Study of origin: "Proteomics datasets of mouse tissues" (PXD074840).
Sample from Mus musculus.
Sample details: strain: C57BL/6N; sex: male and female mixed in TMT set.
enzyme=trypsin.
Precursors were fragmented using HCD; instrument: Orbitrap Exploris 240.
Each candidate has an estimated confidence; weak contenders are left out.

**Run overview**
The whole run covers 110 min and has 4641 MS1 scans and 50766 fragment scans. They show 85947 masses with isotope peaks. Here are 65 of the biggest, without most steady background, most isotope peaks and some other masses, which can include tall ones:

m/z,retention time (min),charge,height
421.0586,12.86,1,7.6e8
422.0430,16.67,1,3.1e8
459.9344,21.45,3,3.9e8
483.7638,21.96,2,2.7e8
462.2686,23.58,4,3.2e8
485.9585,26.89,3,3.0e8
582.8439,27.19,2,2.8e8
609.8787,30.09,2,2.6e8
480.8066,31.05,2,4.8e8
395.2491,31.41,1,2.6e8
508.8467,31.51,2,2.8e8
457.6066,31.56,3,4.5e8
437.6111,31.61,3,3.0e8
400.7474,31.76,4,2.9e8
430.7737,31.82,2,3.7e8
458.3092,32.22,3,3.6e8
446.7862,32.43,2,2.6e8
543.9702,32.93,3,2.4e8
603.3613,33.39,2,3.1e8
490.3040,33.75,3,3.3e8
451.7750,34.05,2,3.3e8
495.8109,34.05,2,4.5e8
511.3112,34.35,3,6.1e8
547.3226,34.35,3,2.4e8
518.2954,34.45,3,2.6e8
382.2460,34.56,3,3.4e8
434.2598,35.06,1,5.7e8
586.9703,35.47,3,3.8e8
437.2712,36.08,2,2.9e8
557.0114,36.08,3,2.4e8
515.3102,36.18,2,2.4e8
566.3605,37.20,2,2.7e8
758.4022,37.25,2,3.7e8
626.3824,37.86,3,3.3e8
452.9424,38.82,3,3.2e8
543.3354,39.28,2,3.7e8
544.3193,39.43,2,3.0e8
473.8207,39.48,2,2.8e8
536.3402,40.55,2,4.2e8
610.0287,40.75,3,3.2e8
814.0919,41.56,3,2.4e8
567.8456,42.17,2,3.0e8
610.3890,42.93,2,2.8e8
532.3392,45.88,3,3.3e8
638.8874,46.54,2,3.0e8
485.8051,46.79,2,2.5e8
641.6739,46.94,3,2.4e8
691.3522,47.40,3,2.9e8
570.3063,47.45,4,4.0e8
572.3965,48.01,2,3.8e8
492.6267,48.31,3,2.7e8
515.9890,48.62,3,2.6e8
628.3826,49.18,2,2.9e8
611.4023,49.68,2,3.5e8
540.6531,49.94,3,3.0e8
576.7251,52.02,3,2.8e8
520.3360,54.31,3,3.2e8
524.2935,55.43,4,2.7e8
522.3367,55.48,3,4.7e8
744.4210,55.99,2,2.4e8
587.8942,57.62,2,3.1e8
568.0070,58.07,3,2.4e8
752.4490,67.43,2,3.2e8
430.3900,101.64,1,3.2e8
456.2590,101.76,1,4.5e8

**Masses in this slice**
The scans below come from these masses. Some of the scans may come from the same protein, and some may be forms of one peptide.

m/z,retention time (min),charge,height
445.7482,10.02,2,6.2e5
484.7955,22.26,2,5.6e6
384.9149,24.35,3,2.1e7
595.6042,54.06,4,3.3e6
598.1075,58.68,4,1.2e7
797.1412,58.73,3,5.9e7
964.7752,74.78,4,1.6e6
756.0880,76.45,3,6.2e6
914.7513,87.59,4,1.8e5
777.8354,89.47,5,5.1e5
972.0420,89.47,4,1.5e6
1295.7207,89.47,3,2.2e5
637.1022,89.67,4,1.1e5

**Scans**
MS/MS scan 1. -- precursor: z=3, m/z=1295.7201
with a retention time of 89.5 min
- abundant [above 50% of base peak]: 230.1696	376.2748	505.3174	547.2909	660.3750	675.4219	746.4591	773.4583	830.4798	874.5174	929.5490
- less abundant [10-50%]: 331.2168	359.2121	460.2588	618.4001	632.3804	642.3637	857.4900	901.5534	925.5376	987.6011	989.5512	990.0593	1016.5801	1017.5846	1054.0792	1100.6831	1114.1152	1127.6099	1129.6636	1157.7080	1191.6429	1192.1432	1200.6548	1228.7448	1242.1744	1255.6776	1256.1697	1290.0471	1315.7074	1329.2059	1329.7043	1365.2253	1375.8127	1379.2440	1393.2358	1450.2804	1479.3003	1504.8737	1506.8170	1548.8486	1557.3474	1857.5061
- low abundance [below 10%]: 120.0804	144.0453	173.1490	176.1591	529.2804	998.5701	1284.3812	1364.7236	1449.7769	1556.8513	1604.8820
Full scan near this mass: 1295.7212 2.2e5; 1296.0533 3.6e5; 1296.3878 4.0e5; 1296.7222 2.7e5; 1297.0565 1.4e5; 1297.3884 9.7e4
Fragment assignments: y_1 +K(+229.16) (376.2748) | y_2 +E (505.3174) | y_3 +I (618.4001) | y_4 +G (675.4219) | y_5 +A (746.4591) | y_6 +Q (874.5174) | y_7 +L (987.6011) | y_8 +L (1100.6831) | y_9 +G (1157.7080) | y_10 +A (1228.7448) | y_11 +F (1375.8127) | y_25(2+) (1556.8513) | b_1 +(+229.16)-E (359.2121) | b_2 +T (460.2588) | b_3 +S (547.2909) | b_4 +I (660.3750) | b_5 +I (773.4583) | b_6 +G (830.4798) | b_7 +V (929.5490) | b_8 +S (1016.5801) | b_9 +L (1129.6636) | b_15(2+) (989.5512) | b_16(2+) +E (1054.0792) | b_17(2+) +F (1127.6099) | b_18(2+) +Q (1191.6429) | b_19(2+) +Q (1255.6776) | b_20(2+) +F (1329.2059) | b_21(2+) +A (1364.7236) | b_22(2+) +G (1393.2358) | b_23(2+) +L (1449.7769) | y_6-17 (857.4900) | y_26-17(2+) (1604.8820) | b_3-18 (529.2804) | b_4-18 (642.3637) | b_8-18 (998.5701) | a_1 (331.2168) | a_4 (632.3804) | a_7 (901.5534) | precursor-17(3+) (1290.0471) | imm F (120.0804) | cleaved tag (230.1696) | b_15(2+) iso1 (990.0593) | b_8 iso1 (1017.5846) | b_18(2+) iso1 (1192.1432) | b_19(2+) iso1 (1256.1697) | b_21(2+) iso1 (1365.2253) | b_23(2+) iso1 (1450.2804) | y_25(2+) iso1 (1557.3474)
Sequence: (+229.16)-ETSIIGVSLSSSTK(+229.16)EEFQQFAGLLQAGIEK(+229.16) - 0.99

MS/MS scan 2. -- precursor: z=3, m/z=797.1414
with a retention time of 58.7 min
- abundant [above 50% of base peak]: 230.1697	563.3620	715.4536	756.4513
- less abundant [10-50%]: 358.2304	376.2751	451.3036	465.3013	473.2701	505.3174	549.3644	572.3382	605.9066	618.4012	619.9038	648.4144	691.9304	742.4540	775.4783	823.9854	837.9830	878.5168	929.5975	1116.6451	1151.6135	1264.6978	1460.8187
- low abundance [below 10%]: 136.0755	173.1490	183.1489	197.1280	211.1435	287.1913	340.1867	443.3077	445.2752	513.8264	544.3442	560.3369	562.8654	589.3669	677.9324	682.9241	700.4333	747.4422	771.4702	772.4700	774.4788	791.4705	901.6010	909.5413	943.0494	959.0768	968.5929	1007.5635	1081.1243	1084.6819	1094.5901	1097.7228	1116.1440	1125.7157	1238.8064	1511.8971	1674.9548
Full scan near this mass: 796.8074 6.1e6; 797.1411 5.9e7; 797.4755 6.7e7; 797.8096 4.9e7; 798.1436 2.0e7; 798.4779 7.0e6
Fragment assignments: y_1 +K(+229.16) (376.2751) | y_2 +E (505.3174) | y_3 +L (618.4012) | y_4 +P (715.4536) | y_4(2+) (358.2304) | y_5 +Y (878.5168) | y_6 +E (1007.5635) | y_7 +S (1094.5901) | y_8 +G (1151.6135) | y_9 +I (1264.6978) | y_11 +PV (1460.8187) | y_12(2+) +K(+229.16) (909.5413) | y_13(2+) +V (959.0768) | b_1 +(+229.16)-G (287.1913) | b_2 +W (473.2701) | b_3 +V (572.3382) | b_4 +K(+229.16) (929.5975) | b_4(2+) (465.3013) | b_5(2+) +P (513.8264) | b_6 +V (1125.7157) | b_6(2+) (563.3620) | b_7 +I (1238.8064) | b_7(2+) (619.9038) | b_8(2+) +G (648.4144) | b_9(2+) +S (691.9304) | b_10 +E (1511.8971) | b_10(2+) (756.4513) | b_11 +Y (1674.9548) | b_11(2+) (837.9830) | b_13(2+) +PL (943.0494) | b_9-18(2+) (682.9241) | b_10-18(2+) (747.4422) | a_2 (445.2752) | a_3 (544.3442) | a_4 (901.6010) | a_6 (1097.7228) | precursor-17(3+) (791.4705) | PL-28 internal (183.1489) | PV internal (197.1280) | PL internal (211.1435) | PLE internal (340.1867) | imm Y (136.0755) | cleaved tag (230.1697)
Sequence: (+229.16)-GWVK(+229.16)PVIGSEYPLEK(+229.16) - 0.99

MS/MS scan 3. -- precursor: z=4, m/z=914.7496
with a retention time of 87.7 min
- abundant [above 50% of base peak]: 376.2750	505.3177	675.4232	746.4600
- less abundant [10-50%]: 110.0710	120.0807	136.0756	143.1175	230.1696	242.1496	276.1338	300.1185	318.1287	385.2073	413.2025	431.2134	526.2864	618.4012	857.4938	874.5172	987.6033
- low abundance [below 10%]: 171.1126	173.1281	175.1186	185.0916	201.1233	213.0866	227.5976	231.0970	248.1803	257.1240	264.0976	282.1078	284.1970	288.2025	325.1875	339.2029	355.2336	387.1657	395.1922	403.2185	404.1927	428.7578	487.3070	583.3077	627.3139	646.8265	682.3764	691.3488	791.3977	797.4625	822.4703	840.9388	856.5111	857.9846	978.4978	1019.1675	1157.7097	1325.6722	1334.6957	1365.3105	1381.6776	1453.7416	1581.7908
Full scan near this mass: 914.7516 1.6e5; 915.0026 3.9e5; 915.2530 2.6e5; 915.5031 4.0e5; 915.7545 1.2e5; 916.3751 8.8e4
Compared with scan 1, this peptide measures about 229.17 Da lighter. Recurring here: that scan's y_1, y_2, y_3, y_4, y_5, y_6, y_7 and y_9. Shifted by that mass: scan 1's b_2 to 231.0970, b_3 to 318.1287, b_4 to 431.2134.
Fragment assignments: y_1 +K(+229.16) (376.2750) | y_2 +E (505.3177) | y_3 +I (618.4012) | y_4 +G (675.4232) | y_5 +A (746.4600) | y_6 +Q (874.5172) | y_7 +L (987.6033) | y_9 +GL (1157.7097) | b_2 +ET (231.0970) | b_3 +S (318.1287) | b_4 +I (431.2134) | y_2-18 (487.3070) | y_6-18 (856.5111) | y_6-17 (857.4938) | y_6-18(2+) (428.7578) | b_2-18 (213.0866) | b_3-18 (300.1185) | b_4-18 (413.2025) | b_5-18 (526.2864) | b_6-18 (583.3077) | b_7-18 (682.3764) | a_4 (403.2185) | IG-28 internal (143.1175) | IG internal (171.1126) | SI-28 internal (173.1281) | SI internal (201.1233) | LQ internal (242.1496) | QQ internal (257.1240) | FQ internal (276.1338) | IIG internal (284.1970) | LLQ internal (355.2336) | FQQ internal (404.1927) | imm F (120.0807) | cleaved tag (230.1696)
Sequence: ETSIIGVSLSSSTK(+229.16)EEFQQFAGLLQAGIEK(+229.16) - 0.90

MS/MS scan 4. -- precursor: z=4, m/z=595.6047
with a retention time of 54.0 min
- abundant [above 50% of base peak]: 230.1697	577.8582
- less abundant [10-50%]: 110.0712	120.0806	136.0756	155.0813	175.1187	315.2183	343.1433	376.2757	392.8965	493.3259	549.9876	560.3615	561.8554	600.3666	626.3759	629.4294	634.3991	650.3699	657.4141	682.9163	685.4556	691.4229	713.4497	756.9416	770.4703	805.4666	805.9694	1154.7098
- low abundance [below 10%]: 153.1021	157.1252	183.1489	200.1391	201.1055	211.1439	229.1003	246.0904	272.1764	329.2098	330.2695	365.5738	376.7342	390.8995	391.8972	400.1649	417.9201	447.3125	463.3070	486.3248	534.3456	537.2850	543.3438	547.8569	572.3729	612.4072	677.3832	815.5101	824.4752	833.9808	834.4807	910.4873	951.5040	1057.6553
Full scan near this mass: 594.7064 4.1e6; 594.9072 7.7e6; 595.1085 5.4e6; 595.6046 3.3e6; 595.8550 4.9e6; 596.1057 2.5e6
Fragment assignments: none
Sequence: no confident match

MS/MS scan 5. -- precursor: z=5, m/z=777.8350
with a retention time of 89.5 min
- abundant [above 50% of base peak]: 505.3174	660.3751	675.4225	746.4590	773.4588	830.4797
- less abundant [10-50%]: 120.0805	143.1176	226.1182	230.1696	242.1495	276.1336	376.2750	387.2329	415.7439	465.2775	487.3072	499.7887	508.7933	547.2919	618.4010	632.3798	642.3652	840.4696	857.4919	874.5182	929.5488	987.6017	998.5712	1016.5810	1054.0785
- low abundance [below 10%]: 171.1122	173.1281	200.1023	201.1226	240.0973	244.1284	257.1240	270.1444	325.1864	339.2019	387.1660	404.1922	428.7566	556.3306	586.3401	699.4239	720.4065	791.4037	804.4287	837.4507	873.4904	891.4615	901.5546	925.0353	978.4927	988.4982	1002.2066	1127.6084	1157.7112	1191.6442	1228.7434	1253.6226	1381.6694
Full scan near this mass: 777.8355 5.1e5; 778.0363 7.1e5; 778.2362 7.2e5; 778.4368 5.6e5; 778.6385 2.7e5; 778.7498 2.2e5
The same neutral mass as scan 1, in a different charge state and at about the same time. The peaks in common include that scan's y_2, y_3, y_4, y_5, y_6, y_7, y_9 and y_10.
Fragment assignments: y_1 +K(+229.16) (376.2750) | y_2 +E (505.3174) | y_3 +I (618.4010) | y_4 +G (675.4225) | y_5 +A (746.4590) | y_6 +Q (874.5182) | y_7 +L (987.6017) | y_9 +GL (1157.7112) | y_10 +A (1228.7434) | b_3 +(+229.16)-ETS (547.2919) | b_4 +I (660.3751) | b_5 +I (773.4588) | b_6 +G (830.4797) | b_7 +V (929.5488) | b_8 +S (1016.5810) | b_14(2+) (925.0353) | b_16(2+) +EE (1054.0785) | b_17(2+) +F (1127.6084) | b_18(2+) +Q (1191.6442) | y_2-18 (487.3072) | y_6-17 (857.4919) | y_6-18(2+) (428.7566) | b_4-18 (642.3652) | b_8-18 (998.5712) | a_4 (632.3798) | a_7 (901.5546) | IG-28 internal (143.1176) | IG internal (171.1122) | SI-28 internal (173.1281) | QA internal (200.1023) | SI internal (201.1226) | GVS-18 internal (226.1182) | LQ internal (242.1495) | GVS internal (244.1284) | QQ internal (257.1240) | FQ internal (276.1336) | FQQ internal (404.1922) | imm F (120.0805) | cleaved tag (230.1696)
Sequence: (+229.16)-ETSIIGVSLSSSTK(+229.16)EEFQQFAGLLQAGIEK(+229.16) - 0.99

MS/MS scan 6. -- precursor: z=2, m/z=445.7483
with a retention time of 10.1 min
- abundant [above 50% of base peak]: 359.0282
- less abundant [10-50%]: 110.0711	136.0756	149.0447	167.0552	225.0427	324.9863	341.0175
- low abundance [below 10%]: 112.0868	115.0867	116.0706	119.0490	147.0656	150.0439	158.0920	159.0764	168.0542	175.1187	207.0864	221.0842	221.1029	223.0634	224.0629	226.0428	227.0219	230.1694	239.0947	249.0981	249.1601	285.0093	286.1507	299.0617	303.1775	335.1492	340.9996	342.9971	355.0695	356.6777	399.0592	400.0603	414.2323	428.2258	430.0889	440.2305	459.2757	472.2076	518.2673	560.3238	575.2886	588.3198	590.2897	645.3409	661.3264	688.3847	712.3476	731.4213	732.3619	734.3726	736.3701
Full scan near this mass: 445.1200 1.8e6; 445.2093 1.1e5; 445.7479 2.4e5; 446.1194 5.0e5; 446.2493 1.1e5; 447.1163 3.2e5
Fragment assignments: y_1 +R (175.1187) | y_3 +GA (303.1775) | y_6 +SAE (590.2897) | b_3 +(+229.16)-ASA (459.2757) | b_4 +E (588.3198) | b_5 +G (645.3409) | y_1-17 (158.0920) | y_3-17 (286.1507) | a_4 (560.3238) | imm R-17 (112.0868) | cleaved tag (230.1694)
Sequence: (+229.16)-ASAEGAR - 0.80; alternatively (+229.16)-AASGEAR - 0.10
The fragments do not clearly separate these candidates.

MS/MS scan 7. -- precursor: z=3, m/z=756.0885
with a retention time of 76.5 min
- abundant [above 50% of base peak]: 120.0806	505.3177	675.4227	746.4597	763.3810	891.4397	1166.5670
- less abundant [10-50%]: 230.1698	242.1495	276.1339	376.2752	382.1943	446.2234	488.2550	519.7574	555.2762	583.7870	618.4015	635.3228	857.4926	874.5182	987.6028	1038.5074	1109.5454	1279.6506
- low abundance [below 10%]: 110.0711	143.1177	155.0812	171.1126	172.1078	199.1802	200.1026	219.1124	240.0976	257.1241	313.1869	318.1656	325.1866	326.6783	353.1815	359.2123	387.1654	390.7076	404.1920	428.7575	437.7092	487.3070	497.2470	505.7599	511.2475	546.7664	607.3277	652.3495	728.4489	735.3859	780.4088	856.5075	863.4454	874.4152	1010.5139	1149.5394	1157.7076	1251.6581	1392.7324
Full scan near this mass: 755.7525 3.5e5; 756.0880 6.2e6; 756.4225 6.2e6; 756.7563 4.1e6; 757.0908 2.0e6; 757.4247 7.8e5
Compared with scan 3, the neutral mass is about 1389.73 Da lighter. Recurring here: scan 3's y_1, y_2, y_3, y_4, y_5, y_6, y_7 and y_9.
Fragment assignments: y_1 +K(+229.16) (376.2752) | y_2 +E (505.3177) | y_3 +I (618.4015) | y_4 +G (675.4227) | y_5 +A (746.4597) | y_6 +Q (874.5182) | y_7 +L (987.6028) | y_9 +GL (1157.7076) | b_1 +(+229.16)-E (359.2123) | b_2 +E (488.2550) | b_3 +F (635.3228) | b_4 +Q (763.3810) | b_5 +Q (891.4397) | b_6 +F (1038.5074) | b_7 +A (1109.5454) | b_8 +G (1166.5670) | b_9 +L (1279.6506) | b_10 +L (1392.7324) | y_2-18 (487.3070) | y_5-18 (728.4489) | y_6-18 (856.5075) | y_6-17 (857.4926) | y_6-18(2+) (428.7575) | b_5-17 (874.4152) | b_8-17 (1149.5394) | a_3 (607.3277) | a_4 (735.3859) | a_5 (863.4454) | a_6 (1010.5139) | a_9 (1251.6581) | GL-28 internal (143.1177) | GL internal (171.1126) | QA-28 internal (172.1078) | QA internal (200.1026) | FA internal (219.1124) | LQ internal (242.1495) | QQ internal (257.1241) | FQ internal (276.1339) | LQA internal (313.1869) | FQQ internal (404.1920) | imm F (120.0806) | cleaved tag (230.1698)
Sequence: (+229.16)-EEFQQFAGLLQAGIEK(+229.16) - 0.99

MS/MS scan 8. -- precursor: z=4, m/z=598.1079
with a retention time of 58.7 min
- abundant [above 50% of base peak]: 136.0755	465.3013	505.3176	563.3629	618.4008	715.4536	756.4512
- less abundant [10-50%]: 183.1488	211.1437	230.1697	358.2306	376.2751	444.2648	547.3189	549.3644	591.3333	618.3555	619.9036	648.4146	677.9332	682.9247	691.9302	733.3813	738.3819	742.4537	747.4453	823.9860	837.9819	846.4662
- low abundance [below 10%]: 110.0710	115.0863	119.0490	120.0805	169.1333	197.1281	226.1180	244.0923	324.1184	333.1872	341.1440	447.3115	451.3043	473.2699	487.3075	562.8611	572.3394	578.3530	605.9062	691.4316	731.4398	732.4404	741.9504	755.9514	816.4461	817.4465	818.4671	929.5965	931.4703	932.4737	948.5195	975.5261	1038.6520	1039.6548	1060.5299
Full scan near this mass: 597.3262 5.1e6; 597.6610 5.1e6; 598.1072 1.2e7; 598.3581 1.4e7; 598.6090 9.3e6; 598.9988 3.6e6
The same neutral mass as scan 2, in a different charge state and at about the same time. Shared peaks include that scan's b_9(2+), b_10(2+), b_11(2+), y_1, y_2, y_3, y_4 and y_4(2+).
Fragment assignments: y_1 +K(+229.16) (376.2751) | y_2 +E (505.3176) | y_3 +L (618.4008) | y_4 +P (715.4536) | y_4(2+) (358.2306) | b_2 +(+229.16)-GW (473.2699) | b_3 +V (572.3394) | b_4 +K(+229.16) (929.5965) | b_4(2+) (465.3013) | b_6(2+) +PV (563.3629) | b_7(2+) +I (619.9036) | b_8(2+) +G (648.4146) | b_9(2+) +S (691.9302) | b_10(2+) +E (756.4512) | b_11(2+) +Y (837.9819) | y_2-18 (487.3075) | b_9-18(2+) (682.9247) | b_10-18(2+) (747.4453) | PV-28 internal (169.1333) | PL-28 internal (183.1488) | PV internal (197.1281) | PL internal (211.1437) | imm Y (136.0755) | cleaved tag (230.1697)
Sequence: (+229.16)-GWVK(+229.16)PVIGSEYPLEK(+229.16) - 0.99
Likely interfering peptide: (+229.16)-VDFPQDQLATLTGR [z=3] - y_3 (333.1872) | b_2 (444.2648) | y_5 (547.3189) | b_3 (591.3333) | y_6 (618.3555) | y_7 (731.4398) | b_5 (816.4461) | b_6 (931.4703)

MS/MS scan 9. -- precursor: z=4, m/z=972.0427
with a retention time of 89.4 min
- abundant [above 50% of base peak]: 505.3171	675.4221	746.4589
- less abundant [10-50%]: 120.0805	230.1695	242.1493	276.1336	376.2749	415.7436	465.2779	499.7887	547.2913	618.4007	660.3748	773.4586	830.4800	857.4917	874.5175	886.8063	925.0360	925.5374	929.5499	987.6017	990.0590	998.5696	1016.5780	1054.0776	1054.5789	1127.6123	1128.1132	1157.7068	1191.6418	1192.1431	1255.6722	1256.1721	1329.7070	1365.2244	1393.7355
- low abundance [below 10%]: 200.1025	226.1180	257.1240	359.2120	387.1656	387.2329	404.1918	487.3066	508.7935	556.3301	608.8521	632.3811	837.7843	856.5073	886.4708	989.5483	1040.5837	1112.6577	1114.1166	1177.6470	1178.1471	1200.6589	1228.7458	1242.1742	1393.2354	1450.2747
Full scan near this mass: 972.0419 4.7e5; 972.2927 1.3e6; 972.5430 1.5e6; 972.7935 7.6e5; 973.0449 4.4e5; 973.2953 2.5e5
The same neutral mass as scan 5, at another charge and at about the same time. The peaks in common include scan 5's y_2, y_3, y_4, y_5, y_6, y_7, y_9 and y_10.
Fragment assignments: y_1 +K(+229.16) (376.2749) | y_2 +E (505.3171) | y_3 +I (618.4007) | y_4 +G (675.4221) | y_5 +A (746.4589) | y_6 +Q (874.5175) | y_7 +L (987.6017) | y_9 +GL (1157.7068) | y_10 +A (1228.7458) | b_1 +(+229.16)-E (359.2120) | b_3 +TS (547.2913) | b_4 +I (660.3748) | b_5 +I (773.4586) | b_6 +G (830.4800) | b_7 +V (929.5499) | b_8 +S (1016.5780) | b_14(2+) (925.0360) | b_15(2+) +E (989.5483) | b_16(2+) +E (1054.0776) | b_17(2+) +F (1127.6123) | b_18(2+) +Q (1191.6418) | b_19(2+) +Q (1255.6722) | b_22(2+) +FAG (1393.2354) | y_2-18 (487.3066) | y_6-18 (856.5073) | y_6-17 (857.4917) | b_8-18 (998.5696) | a_4 (632.3811) | QA internal (200.1025) | LQ internal (242.1493) | QQ internal (257.1240) | FQ internal (276.1336) | FQQ internal (404.1918) | imm F (120.0805) | cleaved tag (230.1695) | b_14(2+) iso1 (925.5374) | b_16(2+) iso1 (1054.5789) | b_17(2+) iso1 (1128.1132) | b_18(2+) iso1 (1192.1431) | b_19(2+) iso1 (1256.1721)
Sequence: (+229.16)-ETSIIGVSLSSSTK(+229.16)EEFQQFAGLLQAGIEK(+229.16) - 0.99

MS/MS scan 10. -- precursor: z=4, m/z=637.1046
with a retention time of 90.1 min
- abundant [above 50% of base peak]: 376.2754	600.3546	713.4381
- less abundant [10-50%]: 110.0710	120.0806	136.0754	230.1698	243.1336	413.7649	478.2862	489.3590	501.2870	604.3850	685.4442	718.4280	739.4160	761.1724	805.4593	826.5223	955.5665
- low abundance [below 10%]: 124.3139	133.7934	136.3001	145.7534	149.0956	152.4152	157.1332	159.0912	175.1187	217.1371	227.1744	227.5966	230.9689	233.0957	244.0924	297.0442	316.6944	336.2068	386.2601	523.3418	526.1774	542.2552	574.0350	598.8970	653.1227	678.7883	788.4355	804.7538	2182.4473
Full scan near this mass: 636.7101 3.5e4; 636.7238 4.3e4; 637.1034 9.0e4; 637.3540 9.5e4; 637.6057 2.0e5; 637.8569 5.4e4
Fragment assignments: y_1 +K(+229.16) (376.2754) | y_2 +L (489.3590) | y_3 +D (604.3850) | y_4 +N (718.4280) | y_5 +S (805.4593) | b_2 +(+229.16)-GV (386.2601) | b_3 +D (501.2870) | b_4 +V (600.3546) | b_5 +I (713.4381) | b_6 +I (826.5223) | b_7 +E (955.5665) | y_5-17 (788.4355) | a_5 (685.4442) | II internal (227.1744) | IE internal (243.1336) | NE internal (244.0924) | cleaved tag (230.1698)
Sequence: (+229.16)-GVDVIIEMLANENLSNDLK(+229.16) - 0.99

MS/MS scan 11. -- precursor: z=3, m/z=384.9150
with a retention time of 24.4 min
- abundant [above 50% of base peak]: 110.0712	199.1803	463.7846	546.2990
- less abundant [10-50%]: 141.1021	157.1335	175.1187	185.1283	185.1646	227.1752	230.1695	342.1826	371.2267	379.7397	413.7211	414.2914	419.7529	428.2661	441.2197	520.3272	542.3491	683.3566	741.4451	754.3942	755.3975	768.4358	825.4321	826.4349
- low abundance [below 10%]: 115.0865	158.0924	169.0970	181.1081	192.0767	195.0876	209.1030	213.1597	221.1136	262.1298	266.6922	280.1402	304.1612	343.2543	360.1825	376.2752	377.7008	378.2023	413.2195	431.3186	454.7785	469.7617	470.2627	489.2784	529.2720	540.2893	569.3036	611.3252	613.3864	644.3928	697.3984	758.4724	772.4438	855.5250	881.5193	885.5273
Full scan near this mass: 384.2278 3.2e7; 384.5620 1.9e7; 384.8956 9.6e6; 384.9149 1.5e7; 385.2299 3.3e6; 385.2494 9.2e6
Fragment assignments: y_1 +R (175.1187) | y_4 +VGP (428.2661) | b_1 +(+229.16)-L (343.2543) | y_1-17 (158.0924) | cleaved tag (230.1695)
Sequence: (+229.16)-LTLAPVGPR - 0.85
Likely interfering peptide: (+229.16)-LAQAVHER [z=3] - y_2 (304.1612) | b_2 (414.2914) | y_3 (441.2197) | y_4 (540.2893) | b_3 (542.3491) | y_5 (611.3252) | b_4 (613.3864)

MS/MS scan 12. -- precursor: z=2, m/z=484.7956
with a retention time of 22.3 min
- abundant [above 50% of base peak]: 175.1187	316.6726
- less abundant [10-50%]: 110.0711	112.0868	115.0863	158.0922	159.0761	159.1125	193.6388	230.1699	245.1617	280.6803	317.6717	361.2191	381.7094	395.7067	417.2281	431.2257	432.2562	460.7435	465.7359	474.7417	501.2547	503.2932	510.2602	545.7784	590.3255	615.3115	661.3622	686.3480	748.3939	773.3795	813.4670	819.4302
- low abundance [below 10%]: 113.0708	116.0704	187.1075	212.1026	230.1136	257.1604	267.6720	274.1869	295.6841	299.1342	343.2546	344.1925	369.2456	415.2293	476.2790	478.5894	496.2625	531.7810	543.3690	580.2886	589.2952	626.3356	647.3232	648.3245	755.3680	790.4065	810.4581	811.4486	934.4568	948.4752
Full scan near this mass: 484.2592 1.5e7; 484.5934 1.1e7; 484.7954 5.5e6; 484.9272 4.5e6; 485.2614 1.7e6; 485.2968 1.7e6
Fragment assignments: y_1 +R (175.1187) | y_6 (626.3356) | b_1 +(+229.16)-L (343.2546) | b_3 +LS (543.3690) | y_1-17 (158.0922) | precursor-17(2+) (476.2790) | imm H (110.0711) | imm R-17 (112.0868) | cleaved tag (230.1699)
Sequence: (+229.16)-LLSHGGR - 0.70
Likely interfering peptide: (+229.16)-RMDASASAASVR [z=3] - y_2 (274.1869) | y_3 (361.2191) | y_4 (432.2562) | y_5 (503.2932) | y_6 (590.3255) | y_7 (661.3622) | y_8 (748.3939) | b_5 (790.4065) | y_9 (819.4302) | y_10 (934.4568) | b_7 (948.4752)

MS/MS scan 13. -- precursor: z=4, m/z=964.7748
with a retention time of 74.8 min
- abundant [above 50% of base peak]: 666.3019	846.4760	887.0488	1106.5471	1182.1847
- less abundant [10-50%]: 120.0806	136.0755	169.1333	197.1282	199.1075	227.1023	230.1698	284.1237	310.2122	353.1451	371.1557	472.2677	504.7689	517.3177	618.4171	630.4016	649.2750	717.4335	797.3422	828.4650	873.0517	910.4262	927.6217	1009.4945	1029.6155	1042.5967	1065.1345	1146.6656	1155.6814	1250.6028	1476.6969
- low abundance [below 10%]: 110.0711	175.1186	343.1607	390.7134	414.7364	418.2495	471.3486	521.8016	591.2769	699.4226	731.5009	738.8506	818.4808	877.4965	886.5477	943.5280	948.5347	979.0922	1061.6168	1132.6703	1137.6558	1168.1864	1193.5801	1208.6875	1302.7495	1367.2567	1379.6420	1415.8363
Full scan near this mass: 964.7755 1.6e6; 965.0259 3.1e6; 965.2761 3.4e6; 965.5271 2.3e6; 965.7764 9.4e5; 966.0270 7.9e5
Fragment assignments: y_1 +R (175.1186) | y_5 (666.3019) | y_6 +M (797.3422) | y_7 +L (910.4262) | y_8 +V (1009.4945) | y_9 +P (1106.5471) | y_10 +S (1193.5801) | y_11 +G (1250.6028) | y_12 +E (1379.6420) | b_2 +(+229.16)-ST (418.2495) | b_3 +V (517.3177) | b_4 +L (630.4016) | b_5 +S (717.4335) | b_6 +E (846.4760) | b_7 +P (943.5280) | b_8 +V (1042.5967) | b_9 +L (1155.6814) | b_10 +F (1302.7495) | b_11 +L (1415.8363) | b_12(2+) +K(+229.16) (887.0488) | b_14(2+) +PS (979.0922) | b_15(2+) +T (1029.6155) | b_16(2+) +A (1065.1345) | b_17(2+) +Y (1146.6656) | b_18(2+) +A (1182.1847) | y_5-17 (649.2750) | b_5-18 (699.4226) | b_6-18 (828.4650) | a_6 (818.4808) | PV-28 internal (169.1333) | PV internal (197.1282) | EP-28 internal (199.1075) | EP internal (227.1023) | PVL internal (310.2122) | AP(+15.99)EG internal (371.1557) | LK(+229.16) internal (471.3486) | PSTAYA internal (591.2769) | FLK(+229.16) internal (618.4171) | LFLK(+229.16) internal (731.5009) | PVLFLK(+229.16) internal (927.6217) | imm F (120.0806) | imm Y (136.0755) | cleaved tag (230.1698)
Sequence: (+229.16)-STVLSEPVLFLK(+229.16)PSTAYAP(+15.99)EGSPVLMPAYC(+57.02)R picked at isotope +1 - 0.85

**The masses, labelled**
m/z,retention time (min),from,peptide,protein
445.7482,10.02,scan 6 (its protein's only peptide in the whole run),(+229.16)-ASAEGAR (uncertain),"Mfsd4b1, if the peptide is right (rests on one peptide)"
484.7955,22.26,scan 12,(+229.16)-LLSHGGR (uncertain),"Cryz, if the peptide is right"
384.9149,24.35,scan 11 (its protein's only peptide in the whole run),(+229.16)-LTLAPVGPR,Inpp5j (rests on one peptide)
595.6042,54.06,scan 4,unknown,-
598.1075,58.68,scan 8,(+229.16)-GWVK(+229.16)PVIGSEYPLEK(+229.16),Cryz
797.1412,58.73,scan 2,(+229.16)-GWVK(+229.16)PVIGSEYPLEK(+229.16),Cryz
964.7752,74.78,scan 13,(+229.16)-STVLSEPVLFLK(+229.16)PSTAYAP(+15.99)EGSPVLMPAYC(+57.02)R picked at isotope +1,Fahd1
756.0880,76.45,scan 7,(+229.16)-EEFQQFAGLLQAGIEK(+229.16),Cryz
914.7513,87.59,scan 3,ETSIIGVSLSSSTK(+229.16)EEFQQFAGLLQAGIEK(+229.16),Cryz
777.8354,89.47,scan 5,(+229.16)-ETSIIGVSLSSSTK(+229.16)EEFQQFAGLLQAGIEK(+229.16),Cryz
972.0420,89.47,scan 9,(+229.16)-ETSIIGVSLSSSTK(+229.16)EEFQQFAGLLQAGIEK(+229.16),Cryz
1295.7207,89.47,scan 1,(+229.16)-ETSIIGVSLSSSTK(+229.16)EEFQQFAGLLQAGIEK(+229.16),Cryz
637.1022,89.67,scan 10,(+229.16)-GVDVIIEMLANENLSNDLK(+229.16),Cryz

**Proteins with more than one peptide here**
- Scans 1, 2, 3, 5, 7, 8, 9 and 10: 4 peptides of Quinone oxidoreductase (Cryz, P47199). These scans cover residues 219-237 and 265-309 of its 331 residues. Scan 12 may belong here too.